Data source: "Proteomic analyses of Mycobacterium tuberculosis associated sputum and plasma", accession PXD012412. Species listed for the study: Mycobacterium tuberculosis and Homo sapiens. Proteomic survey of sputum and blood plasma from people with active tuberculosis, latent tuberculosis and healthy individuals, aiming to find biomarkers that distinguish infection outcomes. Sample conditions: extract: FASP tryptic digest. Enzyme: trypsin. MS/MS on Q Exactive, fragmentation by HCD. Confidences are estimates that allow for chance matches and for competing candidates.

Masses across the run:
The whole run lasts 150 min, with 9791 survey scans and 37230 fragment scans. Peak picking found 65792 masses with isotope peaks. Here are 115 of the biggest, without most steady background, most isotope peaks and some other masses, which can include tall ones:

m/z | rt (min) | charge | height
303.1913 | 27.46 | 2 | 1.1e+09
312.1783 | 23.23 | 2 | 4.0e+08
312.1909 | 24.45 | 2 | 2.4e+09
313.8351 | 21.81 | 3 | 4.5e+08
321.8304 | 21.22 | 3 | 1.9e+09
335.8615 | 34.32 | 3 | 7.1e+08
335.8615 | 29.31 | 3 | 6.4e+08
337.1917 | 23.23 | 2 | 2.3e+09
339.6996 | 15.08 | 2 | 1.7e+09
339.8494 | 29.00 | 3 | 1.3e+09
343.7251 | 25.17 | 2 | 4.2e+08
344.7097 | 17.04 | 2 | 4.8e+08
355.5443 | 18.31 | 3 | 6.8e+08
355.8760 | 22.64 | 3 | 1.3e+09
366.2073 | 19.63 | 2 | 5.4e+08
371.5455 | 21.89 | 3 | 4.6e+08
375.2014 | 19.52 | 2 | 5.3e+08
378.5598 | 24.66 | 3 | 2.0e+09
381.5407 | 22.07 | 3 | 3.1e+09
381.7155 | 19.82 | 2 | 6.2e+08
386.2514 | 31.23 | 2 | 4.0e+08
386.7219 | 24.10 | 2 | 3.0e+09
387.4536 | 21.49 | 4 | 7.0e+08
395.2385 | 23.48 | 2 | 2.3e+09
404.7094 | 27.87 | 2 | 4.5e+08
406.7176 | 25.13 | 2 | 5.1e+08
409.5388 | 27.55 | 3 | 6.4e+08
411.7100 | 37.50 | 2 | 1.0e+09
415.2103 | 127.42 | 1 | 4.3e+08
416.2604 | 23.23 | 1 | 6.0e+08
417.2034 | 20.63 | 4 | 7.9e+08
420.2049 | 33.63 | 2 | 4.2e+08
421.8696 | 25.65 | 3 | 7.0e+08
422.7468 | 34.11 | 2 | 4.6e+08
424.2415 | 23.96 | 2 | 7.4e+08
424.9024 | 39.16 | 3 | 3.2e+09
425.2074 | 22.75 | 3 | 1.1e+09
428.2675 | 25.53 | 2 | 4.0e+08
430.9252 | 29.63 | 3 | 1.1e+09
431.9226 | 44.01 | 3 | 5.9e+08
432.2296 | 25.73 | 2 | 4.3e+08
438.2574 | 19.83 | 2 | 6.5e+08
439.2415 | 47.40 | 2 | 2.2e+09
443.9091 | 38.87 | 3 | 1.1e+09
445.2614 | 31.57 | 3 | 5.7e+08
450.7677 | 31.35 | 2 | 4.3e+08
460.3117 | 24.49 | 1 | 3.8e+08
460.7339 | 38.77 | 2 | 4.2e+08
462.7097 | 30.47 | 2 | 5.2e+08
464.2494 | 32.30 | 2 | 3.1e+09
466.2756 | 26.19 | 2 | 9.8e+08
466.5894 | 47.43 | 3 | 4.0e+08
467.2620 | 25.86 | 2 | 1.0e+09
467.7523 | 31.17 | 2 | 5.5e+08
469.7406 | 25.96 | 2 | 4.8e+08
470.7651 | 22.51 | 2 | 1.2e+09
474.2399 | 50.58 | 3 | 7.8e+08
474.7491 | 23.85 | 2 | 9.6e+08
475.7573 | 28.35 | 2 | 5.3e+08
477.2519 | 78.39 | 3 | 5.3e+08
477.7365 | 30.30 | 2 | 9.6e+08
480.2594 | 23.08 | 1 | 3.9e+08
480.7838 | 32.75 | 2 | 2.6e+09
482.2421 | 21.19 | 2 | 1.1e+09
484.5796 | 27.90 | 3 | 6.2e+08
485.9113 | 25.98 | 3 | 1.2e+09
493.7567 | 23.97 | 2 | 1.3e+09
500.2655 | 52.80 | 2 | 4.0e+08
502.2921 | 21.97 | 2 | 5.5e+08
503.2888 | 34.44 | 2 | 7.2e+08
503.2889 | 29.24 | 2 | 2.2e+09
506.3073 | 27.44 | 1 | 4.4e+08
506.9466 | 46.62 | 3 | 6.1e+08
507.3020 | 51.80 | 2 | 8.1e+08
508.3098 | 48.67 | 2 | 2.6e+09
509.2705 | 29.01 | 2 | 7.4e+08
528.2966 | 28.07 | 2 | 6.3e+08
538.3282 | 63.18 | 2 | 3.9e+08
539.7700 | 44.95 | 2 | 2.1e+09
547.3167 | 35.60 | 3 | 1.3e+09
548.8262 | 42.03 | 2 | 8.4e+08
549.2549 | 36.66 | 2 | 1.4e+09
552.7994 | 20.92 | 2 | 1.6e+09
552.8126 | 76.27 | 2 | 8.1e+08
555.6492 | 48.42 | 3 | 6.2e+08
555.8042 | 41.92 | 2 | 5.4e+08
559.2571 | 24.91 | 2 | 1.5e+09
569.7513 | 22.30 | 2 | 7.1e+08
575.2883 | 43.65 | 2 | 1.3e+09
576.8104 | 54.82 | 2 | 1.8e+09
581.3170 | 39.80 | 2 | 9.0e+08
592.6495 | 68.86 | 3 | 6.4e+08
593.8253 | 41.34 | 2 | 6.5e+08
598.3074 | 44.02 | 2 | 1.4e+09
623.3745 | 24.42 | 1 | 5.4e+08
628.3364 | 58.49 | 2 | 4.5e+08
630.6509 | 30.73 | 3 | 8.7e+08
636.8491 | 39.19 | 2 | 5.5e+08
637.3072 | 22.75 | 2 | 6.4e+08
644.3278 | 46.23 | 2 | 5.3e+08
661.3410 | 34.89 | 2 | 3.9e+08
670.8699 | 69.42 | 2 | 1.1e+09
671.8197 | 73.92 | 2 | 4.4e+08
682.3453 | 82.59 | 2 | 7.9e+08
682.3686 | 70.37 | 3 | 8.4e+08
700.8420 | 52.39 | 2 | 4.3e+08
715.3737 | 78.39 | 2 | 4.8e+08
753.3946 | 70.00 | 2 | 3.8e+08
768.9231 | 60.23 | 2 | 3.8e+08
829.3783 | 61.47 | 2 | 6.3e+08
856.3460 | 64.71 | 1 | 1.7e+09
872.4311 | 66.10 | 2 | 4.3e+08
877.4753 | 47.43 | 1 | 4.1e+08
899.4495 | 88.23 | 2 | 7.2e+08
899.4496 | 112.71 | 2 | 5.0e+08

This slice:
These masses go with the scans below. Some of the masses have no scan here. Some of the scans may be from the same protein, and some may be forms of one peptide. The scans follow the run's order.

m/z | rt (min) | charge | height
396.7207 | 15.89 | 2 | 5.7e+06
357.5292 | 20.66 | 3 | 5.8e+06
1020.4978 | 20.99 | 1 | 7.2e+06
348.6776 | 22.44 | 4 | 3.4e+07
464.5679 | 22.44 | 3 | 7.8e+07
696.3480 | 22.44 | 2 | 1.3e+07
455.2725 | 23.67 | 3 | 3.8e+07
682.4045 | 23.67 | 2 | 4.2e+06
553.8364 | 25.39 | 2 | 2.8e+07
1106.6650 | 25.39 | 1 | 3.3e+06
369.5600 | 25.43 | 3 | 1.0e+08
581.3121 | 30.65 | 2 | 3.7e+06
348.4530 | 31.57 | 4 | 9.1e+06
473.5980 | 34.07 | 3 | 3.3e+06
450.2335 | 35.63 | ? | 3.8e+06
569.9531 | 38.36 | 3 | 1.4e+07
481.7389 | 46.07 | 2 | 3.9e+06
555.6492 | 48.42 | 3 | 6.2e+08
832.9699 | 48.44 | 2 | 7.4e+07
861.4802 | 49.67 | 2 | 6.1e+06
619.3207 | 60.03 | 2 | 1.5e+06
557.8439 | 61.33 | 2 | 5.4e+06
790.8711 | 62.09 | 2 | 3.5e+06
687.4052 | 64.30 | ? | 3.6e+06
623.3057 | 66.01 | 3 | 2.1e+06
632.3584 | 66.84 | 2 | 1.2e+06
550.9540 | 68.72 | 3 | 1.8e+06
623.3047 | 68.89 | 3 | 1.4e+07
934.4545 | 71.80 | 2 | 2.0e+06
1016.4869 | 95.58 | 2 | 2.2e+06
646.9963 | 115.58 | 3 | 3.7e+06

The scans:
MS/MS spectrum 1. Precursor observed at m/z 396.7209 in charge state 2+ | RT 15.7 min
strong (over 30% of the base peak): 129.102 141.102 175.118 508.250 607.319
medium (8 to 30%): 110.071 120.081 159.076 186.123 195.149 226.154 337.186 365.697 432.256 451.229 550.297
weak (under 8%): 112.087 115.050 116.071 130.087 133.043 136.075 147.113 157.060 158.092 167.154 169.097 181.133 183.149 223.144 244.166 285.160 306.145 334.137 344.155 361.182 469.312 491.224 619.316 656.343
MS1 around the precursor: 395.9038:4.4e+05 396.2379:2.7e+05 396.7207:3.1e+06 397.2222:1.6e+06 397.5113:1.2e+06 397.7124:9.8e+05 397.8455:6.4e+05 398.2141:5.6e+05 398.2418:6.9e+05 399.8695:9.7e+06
Peaks accounted for: {"y1": 175.12, "y3": 361.18, "y4": 508.25, "y5": 607.32, "b2": 186.12, "b4": 432.26, "y1-NH3": 158.09, "y3-NH3": 344.16, "y4-NH3": 491.22, "b2-NH3": 169.10, "int. FGE": 334.14, "immonium R-NH3": 112.09, "immonium F": 120.08}
Candidates:
* GKVFGER (good, 95%)
Source protein: Trifunctional enzyme subunit alpha, mitochondrial (HADHA, P40939)

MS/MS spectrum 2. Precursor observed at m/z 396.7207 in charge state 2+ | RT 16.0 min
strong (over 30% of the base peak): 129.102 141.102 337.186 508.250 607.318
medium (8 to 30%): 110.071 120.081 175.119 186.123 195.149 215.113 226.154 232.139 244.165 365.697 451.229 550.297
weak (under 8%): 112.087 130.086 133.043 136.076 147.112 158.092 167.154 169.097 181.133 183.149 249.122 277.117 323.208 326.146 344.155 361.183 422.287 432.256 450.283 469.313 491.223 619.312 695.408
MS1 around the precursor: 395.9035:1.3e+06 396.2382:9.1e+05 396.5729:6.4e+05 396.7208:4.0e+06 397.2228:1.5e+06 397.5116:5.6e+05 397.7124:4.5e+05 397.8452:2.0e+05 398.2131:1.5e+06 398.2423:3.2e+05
Same precursor as scan 1 and at about the same time. Recurring here: that scan's b2, b4, y1, y3, y4 and y5.
Peaks accounted for: {"y1": 175.12, "y3": 361.18, "y4": 508.25, "y5": 607.32, "b2": 186.12, "b4": 432.26, "y1-NH3": 158.09, "y3-NH3": 344.16, "y4-NH3": 491.22, "b2-NH3": 169.10, "immonium R-NH3": 112.09, "immonium F": 120.08}
Candidates:
* GKVFGER (good, 95%)
Source protein: Trifunctional enzyme subunit alpha, mitochondrial (HADHA, P40939)

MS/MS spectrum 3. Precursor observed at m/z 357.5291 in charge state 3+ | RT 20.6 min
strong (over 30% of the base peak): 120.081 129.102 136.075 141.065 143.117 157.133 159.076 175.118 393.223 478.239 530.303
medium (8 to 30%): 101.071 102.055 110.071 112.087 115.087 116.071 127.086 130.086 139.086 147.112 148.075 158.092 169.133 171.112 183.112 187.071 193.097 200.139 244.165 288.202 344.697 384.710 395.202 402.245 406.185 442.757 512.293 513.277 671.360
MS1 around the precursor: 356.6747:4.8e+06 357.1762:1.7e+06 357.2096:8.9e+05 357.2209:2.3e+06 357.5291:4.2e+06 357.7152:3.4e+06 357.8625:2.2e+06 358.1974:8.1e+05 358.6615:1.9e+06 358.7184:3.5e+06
Peaks accounted for: {"y1": 175.12, "y5++": 344.70, "y6++": 393.22, "y7++": 442.76, "b2": 187.07, "y1-NH3": 158.09, "y5-NH3": 671.36, "y6-NH3++": 384.71, "a2": 159.08, "immonium E": 102.06, "immonium R-NH3": 112.09, "immonium Y": 136.08}
Candidates:
* GEVPPRYPR (firm, 99%)
Source protein: Hemopexin (HPX, P02790)

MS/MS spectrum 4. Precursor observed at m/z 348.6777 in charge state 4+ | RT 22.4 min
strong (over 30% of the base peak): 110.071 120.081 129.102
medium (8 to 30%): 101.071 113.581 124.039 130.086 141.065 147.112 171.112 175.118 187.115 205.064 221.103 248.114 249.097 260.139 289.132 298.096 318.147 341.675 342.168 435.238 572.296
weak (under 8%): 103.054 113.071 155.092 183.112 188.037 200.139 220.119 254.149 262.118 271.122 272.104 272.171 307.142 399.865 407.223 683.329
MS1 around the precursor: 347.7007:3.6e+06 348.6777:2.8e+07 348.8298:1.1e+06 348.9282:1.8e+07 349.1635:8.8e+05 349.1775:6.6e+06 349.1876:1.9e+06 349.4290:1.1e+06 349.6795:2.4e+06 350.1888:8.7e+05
Peaks accounted for: {"y1": 147.11, "y3": 435.24, "y4": 572.30, "y6++": 407.22, "b2": 171.11, "b3": 318.15, "y1-H2O": 129.10, "y1-NH3": 130.09, "y5-NH3": 683.33, "y5-NH3++": 342.17, "b3-CH4SO": 254.15, "int. GM(+15.99)": 205.06, "int. FN": 262.12, "int. C(+57.02)K": 289.13, "int. HC(+57.02)": 298.10, "immonium Q": 101.07, "immonium H": 110.07, "immonium F": 120.08}
Candidates:
* LGM(+15.99)FNIQHC(+57.02)KK (firm, 99%)
Source protein: Alpha-1-antitrypsin (SERPINA1, P01009)

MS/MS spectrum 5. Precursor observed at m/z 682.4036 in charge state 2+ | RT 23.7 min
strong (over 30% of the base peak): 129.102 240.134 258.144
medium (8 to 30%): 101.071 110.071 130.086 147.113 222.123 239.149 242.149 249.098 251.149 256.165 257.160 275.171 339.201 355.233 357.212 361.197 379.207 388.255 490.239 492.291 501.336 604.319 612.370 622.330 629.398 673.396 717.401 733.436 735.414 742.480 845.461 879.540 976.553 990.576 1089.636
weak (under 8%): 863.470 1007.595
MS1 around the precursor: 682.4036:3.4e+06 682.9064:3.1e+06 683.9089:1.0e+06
Peaks accounted for: {"y1": 147.11, "y2": 275.17, "y3": 388.26, "y4": 501.34, "y5": 629.40, "y6": 742.48, "y7": 879.54, "y8": 1007.60, "b2": 258.14, "b3": 357.21, "b5": 622.33, "b6": 735.41, "b7": 863.47, "b8": 976.55, "b9": 1089.64, "y1-H2O": 129.10, "y1-NH3": 130.09, "y2-H2O": 257.16, "y5-NH3": 612.37, "y8-NH3": 990.58, "b2-H2O": 240.13, "b3-H2O": 339.20, "b5-H2O": 604.32, "b6-H2O": 717.40, "b7-H2O": 845.46, "parent-H2O++": 673.40, "int. IQ": 242.15, "int. HI": 251.15, "int. IQL": 355.23, "int. QHI": 379.21, "int. HIQL": 492.29, "immonium Q": 101.07, "immonium H": 110.07}
Candidates:
* EKVQHIQLLQK (firm, 99%)
Source protein: Fibrinogen alpha chain (FGA, P02671)

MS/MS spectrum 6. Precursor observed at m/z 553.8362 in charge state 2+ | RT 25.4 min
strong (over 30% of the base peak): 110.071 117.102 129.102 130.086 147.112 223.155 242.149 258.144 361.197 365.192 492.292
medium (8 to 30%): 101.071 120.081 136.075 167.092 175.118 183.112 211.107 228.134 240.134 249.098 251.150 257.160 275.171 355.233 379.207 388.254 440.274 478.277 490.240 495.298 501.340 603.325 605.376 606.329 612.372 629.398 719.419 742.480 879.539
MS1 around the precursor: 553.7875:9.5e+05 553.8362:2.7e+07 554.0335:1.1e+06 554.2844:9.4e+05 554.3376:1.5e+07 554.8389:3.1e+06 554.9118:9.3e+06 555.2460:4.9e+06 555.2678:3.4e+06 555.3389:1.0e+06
Relative to scan 5, the neutral mass is about 257.13 Da lighter. Recurring here: that scan's y1, y2, y3, y4, y5, y6 and y7. Moved by the same mass: that scan's b5 to 365.19 (b3 here), b6 to 478.28 (b4 here), b7 to 606.33 (b5 here), b8 to 719.42 (b6 here).
Peaks accounted for: {"y1": 147.11, "y2": 275.17, "y3": 388.25, "y4": 501.34, "y5": 629.40, "y6": 742.48, "y7": 879.54, "y7++": 440.27, "b2": 228.13, "b3": 365.19, "b4": 478.28, "b5": 606.33, "b6": 719.42, "y1-H2O": 129.10, "y1-NH3": 130.09, "y2-H2O": 257.16, "y2-NH3": 258.14, "y5-NH3": 612.37, "b2-NH3": 211.11, "int. HI-CO": 223.16, "int. IQ": 242.15, "int. HI": 251.15, "int. IQL": 355.23, "int. QHI": 379.21, "int. HIQL": 492.29, "immonium Q": 101.07, "immonium H": 110.07}
Candidates:
* VQHIQLLQK (firm, 99%)
Source protein: Fibrinogen alpha chain (FGA, P02671)

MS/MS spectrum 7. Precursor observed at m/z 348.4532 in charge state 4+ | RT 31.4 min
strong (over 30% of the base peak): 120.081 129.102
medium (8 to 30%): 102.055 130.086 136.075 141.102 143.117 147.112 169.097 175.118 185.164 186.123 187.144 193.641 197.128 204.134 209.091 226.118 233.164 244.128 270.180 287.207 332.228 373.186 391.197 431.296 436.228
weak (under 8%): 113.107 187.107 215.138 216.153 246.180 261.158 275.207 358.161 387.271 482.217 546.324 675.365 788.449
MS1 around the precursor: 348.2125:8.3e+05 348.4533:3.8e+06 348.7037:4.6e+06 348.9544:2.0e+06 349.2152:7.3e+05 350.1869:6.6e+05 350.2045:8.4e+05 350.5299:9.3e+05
Peaks accounted for: {"y1": 147.11, "y2": 332.23, "y3": 431.30, "y3++": 216.15, "y4": 546.32, "y5": 675.37, "y6": 788.45, "y1-H2O": 129.10, "y1-NH3": 130.09, "a2": 185.16, "int. LED": 358.16, "int. DKF": 391.20, "immonium E": 102.06, "immonium F": 120.08}
Candidates:
* LVDKFLEDVK(+57.02)K (fair, 70%)
Source protein: Alpha-1-antitrypsin (SERPINA1, P01009), if the peptide is right

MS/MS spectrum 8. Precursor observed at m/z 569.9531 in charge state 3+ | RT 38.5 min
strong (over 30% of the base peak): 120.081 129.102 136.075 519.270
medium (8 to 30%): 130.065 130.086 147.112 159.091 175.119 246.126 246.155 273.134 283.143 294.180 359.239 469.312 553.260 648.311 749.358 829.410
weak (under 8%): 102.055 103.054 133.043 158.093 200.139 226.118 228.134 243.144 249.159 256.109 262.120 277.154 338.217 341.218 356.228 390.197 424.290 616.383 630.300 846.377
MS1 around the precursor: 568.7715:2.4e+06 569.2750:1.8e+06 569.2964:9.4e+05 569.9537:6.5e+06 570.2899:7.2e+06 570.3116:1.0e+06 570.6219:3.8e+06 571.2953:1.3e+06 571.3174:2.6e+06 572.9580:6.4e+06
Peaks accounted for: {"y1": 175.12, "y2": 246.16, "y3": 359.24, "y4": 519.27, "y5": 648.31, "y6": 749.36, "b2": 243.14, "b3": 356.23, "b4": 469.31, "b5": 616.38, "y1-NH3": 158.09, "y5-H2O": 630.30, "y7-NH3": 846.38, "b2-NH3": 226.12, "b3-H2O": 338.22, "int. NL-CO": 200.14, "int. NL": 228.13, "int. FN": 262.12, "int. NLL": 341.22, "immonium E": 102.06, "immonium F": 120.08, "immonium C(cam)": 133.04}
Candidates:
* KNLLFNDNTEC(+57.02)LAR (firm, 99%)
Source protein: Lactotransferrin (LTF, P02788)

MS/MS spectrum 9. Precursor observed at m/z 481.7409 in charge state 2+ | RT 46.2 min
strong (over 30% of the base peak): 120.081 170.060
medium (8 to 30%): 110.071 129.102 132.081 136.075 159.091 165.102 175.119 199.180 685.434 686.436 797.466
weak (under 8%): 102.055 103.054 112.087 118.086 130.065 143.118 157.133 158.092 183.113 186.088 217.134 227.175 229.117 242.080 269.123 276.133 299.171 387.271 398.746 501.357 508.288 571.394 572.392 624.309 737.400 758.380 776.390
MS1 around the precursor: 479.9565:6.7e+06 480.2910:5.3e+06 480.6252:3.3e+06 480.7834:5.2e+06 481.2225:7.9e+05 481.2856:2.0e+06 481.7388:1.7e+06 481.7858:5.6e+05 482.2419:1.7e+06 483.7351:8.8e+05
Peaks accounted for: {"y1": 118.09, "y6": 776.39, "y2-H2O": 229.12, "y6-H2O": 758.38, "immonium E": 102.06, "immonium R-NH3": 112.09, "immonium F": 120.08, "immonium W": 159.09}
Candidates:
* WERPFEV (tentative, 40%)
Source protein: Alpha-1-antitrypsin (SERPINA1, P01009), if the peptide is right

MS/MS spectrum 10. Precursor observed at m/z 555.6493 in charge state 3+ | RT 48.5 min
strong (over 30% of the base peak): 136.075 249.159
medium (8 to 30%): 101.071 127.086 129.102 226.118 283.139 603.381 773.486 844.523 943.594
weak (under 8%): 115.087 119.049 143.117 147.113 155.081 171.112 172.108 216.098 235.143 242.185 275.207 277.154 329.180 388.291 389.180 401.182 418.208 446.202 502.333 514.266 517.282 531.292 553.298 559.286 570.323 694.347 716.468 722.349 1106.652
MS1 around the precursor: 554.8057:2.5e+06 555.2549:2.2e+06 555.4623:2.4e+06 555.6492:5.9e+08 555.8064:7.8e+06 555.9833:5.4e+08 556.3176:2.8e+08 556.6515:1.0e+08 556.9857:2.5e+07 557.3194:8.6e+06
Peaks accounted for: {"y1": 147.11, "y2": 275.21, "y3": 388.29, "y4": 502.33, "y5": 603.38, "y6": 716.47, "y7": 773.49, "y8": 844.52, "y9": 943.59, "y10": 1106.65, "b2": 277.15, "b5": 559.29, "b6": 722.35, "y1-H2O": 129.10, "a2": 249.16, "a5": 531.29, "int. GP-CO": 127.09, "int. LG-CO": 143.12, "int. GP": 155.08, "int. LG": 171.11, "int. TN": 216.10, "int. PQ": 226.12, "int. LK": 242.19, "int. GPQ": 283.14, "int. ITN": 329.18, "int. PQY": 389.18, "int. GPQY": 446.20, "immonium Q": 101.07, "immonium Y": 136.08}
Candidates:
* YLGPQYVAGITNLKK (firm, 99%)
Source protein: Lactotransferrin (LTF, P02788)

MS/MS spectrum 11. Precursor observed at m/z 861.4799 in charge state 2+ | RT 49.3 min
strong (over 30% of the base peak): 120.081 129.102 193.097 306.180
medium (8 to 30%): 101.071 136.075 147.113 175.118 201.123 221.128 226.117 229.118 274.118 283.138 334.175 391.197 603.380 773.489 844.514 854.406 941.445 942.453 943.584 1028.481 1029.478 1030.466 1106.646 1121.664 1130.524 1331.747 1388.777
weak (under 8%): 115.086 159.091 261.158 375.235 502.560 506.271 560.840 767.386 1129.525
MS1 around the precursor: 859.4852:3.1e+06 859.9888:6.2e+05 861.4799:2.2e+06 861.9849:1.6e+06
Compared with scan 10, the neutral mass is about 57.02 Da heavier. Recurring here: scan 10's y1, y5, y7, y8, y9 and y10. Moved by the same mass: scan 10's b2 to 334.18.
Peaks accounted for: {"y1": 147.11, "y5": 603.38, "y7": 773.49, "y8": 844.51, "y9": 943.58, "y10": 1106.65, "y12": 1331.75, "y13": 1388.78, "b2": 334.18, "b3": 391.20, "y1-H2O": 129.10, "a1": 193.10, "a2": 306.18, "int. PQ": 226.12, "int. GPQ": 283.14, "immonium Q": 101.07, "immonium Y": 136.08}
Candidates:
* (+57.02)-YLGPQYVAGITNLKK (fair, 70%)
Source protein: Lactotransferrin (LTF, P02788), if the peptide is right

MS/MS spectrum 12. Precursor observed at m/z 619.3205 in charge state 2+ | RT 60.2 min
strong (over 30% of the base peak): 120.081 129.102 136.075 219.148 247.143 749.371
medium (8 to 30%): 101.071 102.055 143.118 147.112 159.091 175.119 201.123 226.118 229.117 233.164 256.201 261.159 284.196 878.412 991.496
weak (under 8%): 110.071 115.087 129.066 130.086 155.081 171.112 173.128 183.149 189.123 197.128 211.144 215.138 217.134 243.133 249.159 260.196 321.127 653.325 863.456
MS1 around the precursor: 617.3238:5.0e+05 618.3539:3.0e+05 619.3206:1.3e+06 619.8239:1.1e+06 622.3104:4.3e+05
Peaks accounted for: {"y1": 175.12, "y5": 749.37, "y6": 878.41, "y7": 991.50, "b2": 247.14, "a2": 219.15, "int. LE-CO": 215.14, "int. PQ": 226.12, "int. FL-CO": 233.16, "int. LE": 243.13, "int. FL": 261.16, "immonium Q": 101.07, "immonium E": 102.06, "immonium F": 120.08, "immonium Y": 136.08, "immonium W": 159.09}
Candidates:
* VFLEPQWYR (firm, 98%)
Source protein: Low affinity immunoglobulin gamma Fc region receptor III-A (FCGR3A, P08637)

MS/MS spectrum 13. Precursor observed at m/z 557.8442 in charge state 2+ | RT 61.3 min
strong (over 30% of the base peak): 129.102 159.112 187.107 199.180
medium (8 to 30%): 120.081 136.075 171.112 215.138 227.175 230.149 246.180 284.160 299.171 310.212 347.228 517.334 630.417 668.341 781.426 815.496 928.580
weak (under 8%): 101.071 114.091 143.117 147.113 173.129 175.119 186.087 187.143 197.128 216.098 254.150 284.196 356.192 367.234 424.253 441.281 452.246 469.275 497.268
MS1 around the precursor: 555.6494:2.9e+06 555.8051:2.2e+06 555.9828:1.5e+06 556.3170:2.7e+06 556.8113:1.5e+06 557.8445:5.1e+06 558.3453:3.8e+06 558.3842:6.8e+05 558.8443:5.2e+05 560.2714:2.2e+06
Peaks accounted for: {"y2": 246.18, "y3": 347.23, "y5": 517.33, "y6": 630.42, "y8": 815.50, "y9": 928.58, "b2": 187.11, "a2": 159.11, "int. LG-CO": 143.12, "int. LG": 171.11, "int. GQ": 186.09, "int. IT-CO": 187.14, "int. IT-H2O": 197.13, "int. IT": 215.14, "int. TK": 230.15, "int. LGI": 284.20, "int. LGQ": 299.17, "int. GQLG": 356.19, "immonium Q": 101.07}
Candidates:
* SVLGQLGITKV (firm, 99%)
Source protein: Alpha-1-antitrypsin (SERPINA1, P01009)

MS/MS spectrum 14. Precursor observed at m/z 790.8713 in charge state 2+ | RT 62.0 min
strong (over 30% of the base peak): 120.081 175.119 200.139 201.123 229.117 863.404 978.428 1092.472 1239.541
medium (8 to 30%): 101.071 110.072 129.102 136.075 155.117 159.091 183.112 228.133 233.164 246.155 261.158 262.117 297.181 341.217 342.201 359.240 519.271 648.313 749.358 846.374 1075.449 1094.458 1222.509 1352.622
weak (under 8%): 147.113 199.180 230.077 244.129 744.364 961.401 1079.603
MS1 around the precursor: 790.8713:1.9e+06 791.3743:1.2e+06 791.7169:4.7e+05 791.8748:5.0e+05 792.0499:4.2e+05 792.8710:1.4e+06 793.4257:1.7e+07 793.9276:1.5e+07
Relative to scan 8, the neutral mass is about 127.11 Da lighter. Recurring here: that scan's y1, y2, y3, y4, y5 and y6. Shifted by that mass: scan 8's b3 to 229.12 (b2 here), b4 to 342.20 (b3 here).
Peaks accounted for: {"y1": 175.12, "y2": 246.16, "y3": 359.24, "y4": 519.27, "y5": 648.31, "y6": 749.36, "y7": 863.40, "y8": 978.43, "y9": 1092.47, "y10": 1239.54, "y11": 1352.62, "b2": 229.12, "b3": 342.20, "b10": 1222.51, "y7-NH3": 846.37, "y8-NH3": 961.40, "y9-NH3": 1075.45, "a2": 201.12, "int. ND": 230.08, "int. LF-CO": 233.16, "int. LF": 261.16, "int. FN": 262.12, "immonium F": 120.08}
Candidates:
* N(+0.98)LLFNDNTEC(+57.02)LAR (good, 95%)
Source protein: Lactotransferrin (LTF, P02788)

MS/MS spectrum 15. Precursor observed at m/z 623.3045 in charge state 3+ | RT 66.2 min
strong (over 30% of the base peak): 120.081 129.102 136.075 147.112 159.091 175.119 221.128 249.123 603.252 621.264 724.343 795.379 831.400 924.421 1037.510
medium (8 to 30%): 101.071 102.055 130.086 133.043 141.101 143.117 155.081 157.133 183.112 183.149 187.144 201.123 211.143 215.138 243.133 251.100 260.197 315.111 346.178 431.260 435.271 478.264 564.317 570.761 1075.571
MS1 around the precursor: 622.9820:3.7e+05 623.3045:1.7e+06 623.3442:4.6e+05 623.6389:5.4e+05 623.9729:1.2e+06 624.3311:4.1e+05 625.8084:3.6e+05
Peaks accounted for: {"y1": 175.12, "y3": 435.27, "y4": 564.32, "y5": 724.34, "y6": 795.38, "y7": 924.42, "y8": 1037.51, "b5": 621.26, "b7": 831.40, "b5-H2O": 603.25, "int. PL-CO": 183.15, "int. PL": 211.14, "int. LE-CO": 215.14, "int. LE": 243.13, "immonium E": 102.06, "immonium F": 120.08, "immonium C(cam)": 133.04}
Candidates:
* (+57.02)-KC(+57.02)STSPLLEAC(+57.02)EFLR (speculative, 35%)
* K(+57.02)C(+57.02)STSPLLEAC(+57.02)EFLR (speculative, 10%)
Source protein: Lactotransferrin (LTF, P02788), if the peptide is right

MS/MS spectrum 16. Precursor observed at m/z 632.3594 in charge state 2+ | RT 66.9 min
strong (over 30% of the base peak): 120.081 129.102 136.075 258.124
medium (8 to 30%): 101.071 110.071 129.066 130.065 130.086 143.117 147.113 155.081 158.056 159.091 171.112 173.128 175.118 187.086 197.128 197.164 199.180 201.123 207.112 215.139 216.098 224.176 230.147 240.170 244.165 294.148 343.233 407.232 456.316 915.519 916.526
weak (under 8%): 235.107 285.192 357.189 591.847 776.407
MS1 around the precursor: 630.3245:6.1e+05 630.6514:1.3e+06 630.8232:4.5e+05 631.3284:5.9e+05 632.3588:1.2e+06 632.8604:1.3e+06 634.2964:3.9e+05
Peaks accounted for: {"y1": 147.11, "y2": 294.15, "y3": 407.23, "b2": 285.19, "y1-H2O": 129.10, "y1-NH3": 130.09, "y3-CH4SO": 343.23, "y4-CH4SO": 456.32, "immonium W": 159.09}
Candidates:
* K(+43.01)LSSWVLLM(+15.99)K (speculative, 20%)
* (+43.01)-KLSSWVLLM(+15.99)K (speculative, 15%)
Source protein: Alpha-1-antitrypsin (SERPINA1, P01009), if the peptide is right

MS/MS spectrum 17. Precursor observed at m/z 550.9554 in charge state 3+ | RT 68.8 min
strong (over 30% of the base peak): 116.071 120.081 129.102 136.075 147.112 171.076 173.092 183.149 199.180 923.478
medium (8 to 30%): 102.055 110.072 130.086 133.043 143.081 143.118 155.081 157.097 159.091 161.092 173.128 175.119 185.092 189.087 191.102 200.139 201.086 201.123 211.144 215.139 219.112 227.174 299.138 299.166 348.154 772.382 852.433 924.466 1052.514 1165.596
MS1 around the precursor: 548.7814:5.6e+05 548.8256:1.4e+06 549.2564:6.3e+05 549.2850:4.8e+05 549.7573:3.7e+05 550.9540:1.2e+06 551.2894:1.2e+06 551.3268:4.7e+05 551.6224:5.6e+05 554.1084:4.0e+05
Peaks accounted for: {"y1": 147.11, "y6": 852.43, "y7": 923.48, "y8": 1052.51, "y9": 1165.60, "b2": 189.09, "y1-H2O": 129.10, "y1-NH3": 130.09, "y3-NH3++": 200.14, "b2-H2O": 171.08, "a2": 161.09, "immonium E": 102.06, "immonium F": 120.08, "immonium C(cam)": 133.04}
Candidates:
* STSPLLEAC(+57.02)EFLRK (good, 90%)
Source protein: Lactotransferrin (LTF, P02788)

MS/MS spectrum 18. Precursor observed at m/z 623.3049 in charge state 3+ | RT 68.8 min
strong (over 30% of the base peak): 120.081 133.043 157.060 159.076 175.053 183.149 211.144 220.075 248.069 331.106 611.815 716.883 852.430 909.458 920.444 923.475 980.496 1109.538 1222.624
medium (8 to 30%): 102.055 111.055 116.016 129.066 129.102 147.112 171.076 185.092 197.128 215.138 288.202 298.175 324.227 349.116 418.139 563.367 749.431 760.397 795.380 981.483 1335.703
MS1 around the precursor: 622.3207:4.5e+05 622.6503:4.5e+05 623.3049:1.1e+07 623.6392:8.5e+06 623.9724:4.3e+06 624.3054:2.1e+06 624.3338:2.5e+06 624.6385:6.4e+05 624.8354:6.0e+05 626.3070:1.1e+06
Peaks accounted for: {"y1": 147.11, "y4": 563.37, "y5": 749.43, "y6": 909.46, "y7": 980.50, "y8": 1109.54, "y9": 1222.62, "y9++": 611.82, "y10": 1335.70, "y11++": 716.88, "y12++": 760.40, "b2": 248.07, "b3": 349.12, "y1-H2O": 129.10, "b3-H2O": 331.11, "b4-H2O": 418.14, "a1": 133.04, "a2": 220.08, "int. PL-CO": 183.15, "int. SP": 185.09, "int. PL": 211.14, "int. SPL": 298.18, "int. PLL": 324.23, "immonium E": 102.06, "immonium F": 120.08}
Candidates:
* C(+57.02)STSPLLEAC(+57.02)E(+57.02)FLRK (good, 85%)
Source protein: Lactotransferrin (LTF, P02788)

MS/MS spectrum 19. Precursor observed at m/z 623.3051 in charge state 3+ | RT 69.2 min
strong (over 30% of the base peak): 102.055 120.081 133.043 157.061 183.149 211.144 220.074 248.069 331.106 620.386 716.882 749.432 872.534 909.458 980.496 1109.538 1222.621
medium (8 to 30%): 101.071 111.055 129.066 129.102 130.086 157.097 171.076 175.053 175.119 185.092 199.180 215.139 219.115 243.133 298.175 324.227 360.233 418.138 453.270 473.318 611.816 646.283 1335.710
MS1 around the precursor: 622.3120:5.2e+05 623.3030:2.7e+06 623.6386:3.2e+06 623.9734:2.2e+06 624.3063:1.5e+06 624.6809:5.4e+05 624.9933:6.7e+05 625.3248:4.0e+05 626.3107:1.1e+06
The same neutral mass and time as scan 18, whose y5, y6, y7, y8, y9, y9++, y10 and y11++ are here too. So it is probably the same peptide, though this scan can't settle it alone.
Peaks accounted for: none made
Candidates: unidentified

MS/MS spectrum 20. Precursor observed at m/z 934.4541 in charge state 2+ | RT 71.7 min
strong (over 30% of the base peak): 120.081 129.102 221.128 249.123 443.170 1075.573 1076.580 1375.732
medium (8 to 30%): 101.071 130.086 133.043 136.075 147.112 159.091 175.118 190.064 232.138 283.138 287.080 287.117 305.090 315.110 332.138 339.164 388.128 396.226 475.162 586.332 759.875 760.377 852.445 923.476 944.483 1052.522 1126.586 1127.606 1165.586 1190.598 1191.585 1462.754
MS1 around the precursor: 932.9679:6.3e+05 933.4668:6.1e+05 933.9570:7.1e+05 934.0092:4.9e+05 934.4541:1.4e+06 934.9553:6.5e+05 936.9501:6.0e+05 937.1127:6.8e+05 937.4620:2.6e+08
Relative to scan 17, this peptide measures about 217.05 Da heavier. The peaks in common include that scan's y1, y6, y7, y8 and y9.
Peaks accounted for: {"y1": 147.11, "y6": 852.45, "y7": 923.48, "y8": 1052.52, "y9": 1165.59, "y11": 1375.73, "y12": 1462.75, "b2": 305.09, "y1-H2O": 129.10, "y1-NH3": 130.09, "b2-H2O": 287.08, "b3-H2O": 388.13, "b4-H2O": 475.16, "a1": 190.06, "immonium F": 120.08, "immonium C(cam)": 133.04}
Candidates:
* (+57.02)-C(+57.02)STSPLLEAC(+57.02)EFLRK (fair, 70%)
Source protein: Lactotransferrin (LTF, P02788), if the peptide is right

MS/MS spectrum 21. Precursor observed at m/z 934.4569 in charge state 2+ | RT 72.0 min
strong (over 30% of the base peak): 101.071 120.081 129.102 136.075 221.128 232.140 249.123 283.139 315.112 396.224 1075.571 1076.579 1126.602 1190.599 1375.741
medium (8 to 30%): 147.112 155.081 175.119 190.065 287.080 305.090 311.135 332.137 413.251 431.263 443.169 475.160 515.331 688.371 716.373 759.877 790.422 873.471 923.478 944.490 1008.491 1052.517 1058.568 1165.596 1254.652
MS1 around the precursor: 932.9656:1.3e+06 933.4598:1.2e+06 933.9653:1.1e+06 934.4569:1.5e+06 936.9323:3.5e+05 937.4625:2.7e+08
Peaks accounted for: {"y1": 147.11, "y7": 923.48, "y8": 1052.52, "y9": 1165.60, "y11": 1375.74, "y11++": 688.37, "b2": 305.09, "y1-H2O": 129.10, "b2-H2O": 287.08, "b4-H2O": 475.16, "a1": 190.07, "immonium F": 120.08}
Candidates:
* (+57.02)-C(+57.02)STSPLLEAC(+57.02)EFLRK (speculative, 35%)
Source protein: Lactotransferrin (LTF, P02788), if the peptide is right

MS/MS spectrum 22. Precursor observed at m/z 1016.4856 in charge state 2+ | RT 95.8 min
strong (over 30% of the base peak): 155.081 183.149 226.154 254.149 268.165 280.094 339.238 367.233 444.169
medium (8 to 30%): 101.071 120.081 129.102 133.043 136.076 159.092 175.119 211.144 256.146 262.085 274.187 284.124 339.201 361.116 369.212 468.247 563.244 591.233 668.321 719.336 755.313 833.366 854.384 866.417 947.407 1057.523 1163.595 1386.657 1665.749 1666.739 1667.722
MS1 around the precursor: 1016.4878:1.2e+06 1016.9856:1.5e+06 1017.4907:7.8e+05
Peaks accounted for: {"y2": 280.09, "y8": 947.41, "y13": 1665.75, "y13++": 833.37, "b2": 211.14, "b3": 268.17, "b4": 367.23, "y2-H2O": 262.09, "a2": 183.15, "a4": 339.24, "int. PGV": 254.15, "int. PLQ": 339.20, "int. AEC(+57.02)": 361.12, "int. PWC(+57.02)": 444.17, "int. PLQE": 468.25, "int. PWC(+57.02)F": 591.23, "int. PLQEAE": 668.32, "int. PWC(+57.02)FK": 719.34, "immonium Q": 101.07, "immonium F": 120.08, "immonium C(cam)": 133.04, "immonium W": 159.09, "y13 isotope": 1666.74}
Candidates:
* IPGVPWC(+57.02)FKPLQEAEC(+57.02)T (good, 85%)
Source protein: Trefoil factor 3 (TFF3, Q07654)

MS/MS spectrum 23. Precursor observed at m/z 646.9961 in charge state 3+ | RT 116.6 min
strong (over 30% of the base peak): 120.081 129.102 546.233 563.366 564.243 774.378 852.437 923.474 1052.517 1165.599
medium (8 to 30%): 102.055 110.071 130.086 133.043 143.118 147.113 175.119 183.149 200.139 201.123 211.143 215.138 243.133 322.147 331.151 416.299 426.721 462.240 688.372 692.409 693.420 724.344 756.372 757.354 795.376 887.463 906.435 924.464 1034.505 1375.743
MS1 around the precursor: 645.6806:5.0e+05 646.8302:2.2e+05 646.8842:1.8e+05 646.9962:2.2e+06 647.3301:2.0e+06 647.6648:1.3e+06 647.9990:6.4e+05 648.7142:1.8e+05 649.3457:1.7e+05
Against scan 17, the neutral mass is about 288.12 Da heavier. The peaks in common include that scan's y1, y6, y7, y8 and y9.
Peaks accounted for: {"y1": 147.11, "y3": 416.30, "y4": 563.37, "y5": 692.41, "y6": 852.44, "y6++": 426.72, "y7": 923.47, "y7++": 462.24, "y8": 1052.52, "y9": 1165.60, "y11": 1375.74, "y11++": 688.37, "b5": 564.24, "b6++": 331.15, "b7": 774.38, "b8": 887.46, "y1-H2O": 129.10, "y1-NH3": 130.09, "y3-NH3++": 200.14, "y8-H2O": 1034.51, "b5-H2O": 546.23, "b6-H2O++": 322.15, "b7-H2O": 756.37, "b7-NH3": 757.35, "int. PL-CO": 183.15, "int. PL": 211.14, "int. LE-CO": 215.14, "int. LE": 243.13, "immonium E": 102.06, "immonium F": 120.08, "immonium C(cam)": 133.04}
Candidates:
* KC(+57.02)STSPLLEAC(+57.02)EFLRK (firm, 99%)
Source protein: Lactotransferrin (LTF, P02788)

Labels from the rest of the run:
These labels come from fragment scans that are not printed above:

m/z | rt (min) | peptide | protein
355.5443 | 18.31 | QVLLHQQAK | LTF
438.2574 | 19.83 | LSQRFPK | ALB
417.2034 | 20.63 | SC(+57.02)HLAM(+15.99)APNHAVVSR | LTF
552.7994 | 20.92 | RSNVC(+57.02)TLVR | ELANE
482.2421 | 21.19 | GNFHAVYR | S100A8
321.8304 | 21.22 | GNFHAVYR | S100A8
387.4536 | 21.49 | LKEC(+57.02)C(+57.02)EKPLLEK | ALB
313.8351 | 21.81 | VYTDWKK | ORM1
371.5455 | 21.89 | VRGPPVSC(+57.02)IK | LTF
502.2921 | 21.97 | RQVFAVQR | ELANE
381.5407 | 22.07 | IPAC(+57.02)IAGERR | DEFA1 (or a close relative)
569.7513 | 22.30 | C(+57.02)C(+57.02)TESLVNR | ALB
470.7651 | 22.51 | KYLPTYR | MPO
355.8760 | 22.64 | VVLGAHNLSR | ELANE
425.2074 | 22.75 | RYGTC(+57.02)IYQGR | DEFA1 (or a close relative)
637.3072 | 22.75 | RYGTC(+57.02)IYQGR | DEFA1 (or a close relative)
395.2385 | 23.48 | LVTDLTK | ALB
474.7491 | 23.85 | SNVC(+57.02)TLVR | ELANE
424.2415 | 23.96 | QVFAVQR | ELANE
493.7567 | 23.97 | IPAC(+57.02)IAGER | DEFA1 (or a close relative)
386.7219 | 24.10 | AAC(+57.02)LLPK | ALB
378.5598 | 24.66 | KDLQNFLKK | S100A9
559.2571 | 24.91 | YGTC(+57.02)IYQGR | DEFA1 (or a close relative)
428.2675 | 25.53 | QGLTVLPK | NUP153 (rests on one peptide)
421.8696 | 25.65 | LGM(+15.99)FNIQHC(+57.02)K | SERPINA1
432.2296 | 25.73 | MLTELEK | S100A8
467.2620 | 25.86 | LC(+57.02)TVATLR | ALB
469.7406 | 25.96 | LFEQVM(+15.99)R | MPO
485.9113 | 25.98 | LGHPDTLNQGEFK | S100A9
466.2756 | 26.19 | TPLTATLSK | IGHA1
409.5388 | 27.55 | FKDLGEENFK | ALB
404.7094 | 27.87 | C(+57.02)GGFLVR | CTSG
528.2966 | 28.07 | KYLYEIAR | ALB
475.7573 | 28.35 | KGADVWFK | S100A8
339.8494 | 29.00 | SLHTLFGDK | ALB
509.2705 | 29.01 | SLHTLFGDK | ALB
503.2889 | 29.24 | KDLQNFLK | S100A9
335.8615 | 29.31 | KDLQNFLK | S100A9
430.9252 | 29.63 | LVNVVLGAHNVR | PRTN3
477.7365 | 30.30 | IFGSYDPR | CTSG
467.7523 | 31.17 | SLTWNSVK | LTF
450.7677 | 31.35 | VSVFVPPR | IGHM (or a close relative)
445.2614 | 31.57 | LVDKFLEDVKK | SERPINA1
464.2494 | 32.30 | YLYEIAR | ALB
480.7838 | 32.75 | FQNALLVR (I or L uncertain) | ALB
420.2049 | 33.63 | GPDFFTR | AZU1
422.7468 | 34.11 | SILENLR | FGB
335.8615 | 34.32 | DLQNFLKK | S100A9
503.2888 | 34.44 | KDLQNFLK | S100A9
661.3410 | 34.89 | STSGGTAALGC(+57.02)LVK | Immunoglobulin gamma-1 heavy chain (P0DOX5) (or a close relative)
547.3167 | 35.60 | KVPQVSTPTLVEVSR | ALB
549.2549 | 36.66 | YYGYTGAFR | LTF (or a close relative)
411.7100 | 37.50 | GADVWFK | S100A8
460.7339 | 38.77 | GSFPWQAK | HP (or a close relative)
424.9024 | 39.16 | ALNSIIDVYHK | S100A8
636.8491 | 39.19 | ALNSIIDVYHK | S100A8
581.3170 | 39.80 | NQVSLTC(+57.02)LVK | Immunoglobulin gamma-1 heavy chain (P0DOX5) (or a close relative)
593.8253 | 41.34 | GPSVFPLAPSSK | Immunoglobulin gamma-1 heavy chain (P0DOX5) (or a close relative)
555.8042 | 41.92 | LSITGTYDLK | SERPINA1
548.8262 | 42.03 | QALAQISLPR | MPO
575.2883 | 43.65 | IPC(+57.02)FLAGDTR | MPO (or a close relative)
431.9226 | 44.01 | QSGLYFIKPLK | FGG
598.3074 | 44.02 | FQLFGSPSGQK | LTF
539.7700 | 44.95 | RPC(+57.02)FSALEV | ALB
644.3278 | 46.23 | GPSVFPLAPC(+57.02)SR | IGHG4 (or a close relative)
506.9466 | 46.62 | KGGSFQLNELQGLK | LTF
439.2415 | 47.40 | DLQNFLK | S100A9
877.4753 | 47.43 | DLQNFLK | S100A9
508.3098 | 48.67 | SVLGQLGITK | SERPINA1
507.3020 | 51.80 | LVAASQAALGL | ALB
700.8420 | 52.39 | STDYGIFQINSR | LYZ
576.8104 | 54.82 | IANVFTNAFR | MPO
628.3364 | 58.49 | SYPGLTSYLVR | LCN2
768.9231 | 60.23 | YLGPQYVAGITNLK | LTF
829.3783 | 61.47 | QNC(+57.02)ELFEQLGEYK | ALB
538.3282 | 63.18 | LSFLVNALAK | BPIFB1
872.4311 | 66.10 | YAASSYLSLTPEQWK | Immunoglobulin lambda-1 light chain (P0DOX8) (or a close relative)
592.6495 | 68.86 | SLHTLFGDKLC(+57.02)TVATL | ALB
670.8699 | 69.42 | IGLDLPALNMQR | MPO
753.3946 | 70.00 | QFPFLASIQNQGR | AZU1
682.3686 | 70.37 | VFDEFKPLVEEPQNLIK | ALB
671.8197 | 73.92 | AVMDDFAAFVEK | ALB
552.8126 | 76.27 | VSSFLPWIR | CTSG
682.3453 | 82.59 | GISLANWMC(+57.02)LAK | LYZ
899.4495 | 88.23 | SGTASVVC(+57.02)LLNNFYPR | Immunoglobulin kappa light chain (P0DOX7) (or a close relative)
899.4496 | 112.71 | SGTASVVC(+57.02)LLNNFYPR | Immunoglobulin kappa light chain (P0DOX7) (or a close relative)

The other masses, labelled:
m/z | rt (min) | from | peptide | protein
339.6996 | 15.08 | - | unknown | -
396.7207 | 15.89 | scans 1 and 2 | GKVFGER | HADHA
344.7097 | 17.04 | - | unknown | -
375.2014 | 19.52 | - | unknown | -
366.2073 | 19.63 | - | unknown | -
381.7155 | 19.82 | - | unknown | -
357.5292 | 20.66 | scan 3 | GEVPPRYPR | HPX
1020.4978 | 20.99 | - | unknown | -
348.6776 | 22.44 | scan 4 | LGM(+15.99)FNIQHC(+57.02)KK | SERPINA1
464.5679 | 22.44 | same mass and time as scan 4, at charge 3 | LGM(+15.99)FNIQHC(+57.02)KK | SERPINA1
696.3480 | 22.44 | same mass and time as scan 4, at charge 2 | LGM(+15.99)FNIQHC(+57.02)KK | SERPINA1
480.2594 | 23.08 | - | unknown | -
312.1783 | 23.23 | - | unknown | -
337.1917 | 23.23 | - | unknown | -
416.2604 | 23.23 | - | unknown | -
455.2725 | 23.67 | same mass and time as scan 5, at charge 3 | EKVQHIQLLQK | FGA
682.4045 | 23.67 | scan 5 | EKVQHIQLLQK | FGA
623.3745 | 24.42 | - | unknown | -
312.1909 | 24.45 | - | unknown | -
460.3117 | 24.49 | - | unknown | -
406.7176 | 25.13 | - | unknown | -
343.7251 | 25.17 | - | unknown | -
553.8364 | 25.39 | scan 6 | VQHIQLLQK | FGA
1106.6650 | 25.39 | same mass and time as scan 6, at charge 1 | VQHIQLLQK | FGA
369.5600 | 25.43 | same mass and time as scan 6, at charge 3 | VQHIQLLQK | FGA
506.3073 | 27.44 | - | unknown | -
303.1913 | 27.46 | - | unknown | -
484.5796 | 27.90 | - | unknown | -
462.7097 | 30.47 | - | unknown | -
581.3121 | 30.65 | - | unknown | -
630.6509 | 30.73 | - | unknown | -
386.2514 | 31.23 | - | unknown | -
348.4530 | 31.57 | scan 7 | LVDKFLEDVK(+57.02)K (uncertain) | SERPINA1, if the peptide is right
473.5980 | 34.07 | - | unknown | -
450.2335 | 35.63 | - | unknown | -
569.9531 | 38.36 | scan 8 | KNLLFNDNTEC(+57.02)LAR | LTF
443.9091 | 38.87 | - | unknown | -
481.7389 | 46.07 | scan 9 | WERPFEV (only a guess) | SERPINA1, if the peptide is right
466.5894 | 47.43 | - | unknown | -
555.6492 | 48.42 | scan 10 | YLGPQYVAGITNLKK | LTF
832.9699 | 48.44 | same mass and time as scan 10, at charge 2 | YLGPQYVAGITNLKK | LTF
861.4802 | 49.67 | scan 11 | (+57.02)-YLGPQYVAGITNLKK (uncertain) | LTF, if the peptide is right
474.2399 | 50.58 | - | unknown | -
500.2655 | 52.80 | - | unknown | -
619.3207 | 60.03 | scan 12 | VFLEPQWYR | FCGR3A
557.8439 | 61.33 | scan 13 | SVLGQLGITKV | SERPINA1
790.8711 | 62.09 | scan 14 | N(+0.98)LLFNDNTEC(+57.02)LAR | LTF
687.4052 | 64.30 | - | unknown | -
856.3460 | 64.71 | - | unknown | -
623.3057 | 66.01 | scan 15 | (+57.02)-KC(+57.02)STSPLLEAC(+57.02)EFLR (only a guess) | LTF, if the peptide is right
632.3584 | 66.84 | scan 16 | K(+43.01)LSSWVLLM(+15.99)K (only a guess) | SERPINA1, if the peptide is right
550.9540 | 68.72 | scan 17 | STSPLLEAC(+57.02)EFLRK | LTF
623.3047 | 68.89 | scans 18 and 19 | C(+57.02)STSPLLEAC(+57.02)E(+57.02)FLRK | LTF
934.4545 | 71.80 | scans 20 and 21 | (+57.02)-C(+57.02)STSPLLEAC(+57.02)EFLRK (uncertain) | LTF, if the peptide is right
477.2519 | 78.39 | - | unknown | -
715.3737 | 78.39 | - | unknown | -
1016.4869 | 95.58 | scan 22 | IPGVPWC(+57.02)FKPLQEAEC(+57.02)T | TFF3
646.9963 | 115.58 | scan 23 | KC(+57.02)STSPLLEAC(+57.02)EFLRK | LTF
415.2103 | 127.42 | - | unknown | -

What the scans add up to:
- Scans 4 and 13: 2 peptides of Alpha-1-antitrypsin (SERPINA1, P01009). These scans cover residues 248-258 and 325-335 of its 418 residues. Scans 7, 9 and 16 may belong here too.
- Scans 5 and 6: 2 peptides of Fibrinogen alpha chain (FGA, P02671). These scans cover residues 147-157 of its 866 residues.
- Scans 8, 10, 14, 17, 18 and 23: 6 peptides of Lactotransferrin (LTF, P02788). These scans cover residues 658-671 and 681-710 of its 710 residues. Scans 11, 15, 20 and 21 may belong here too.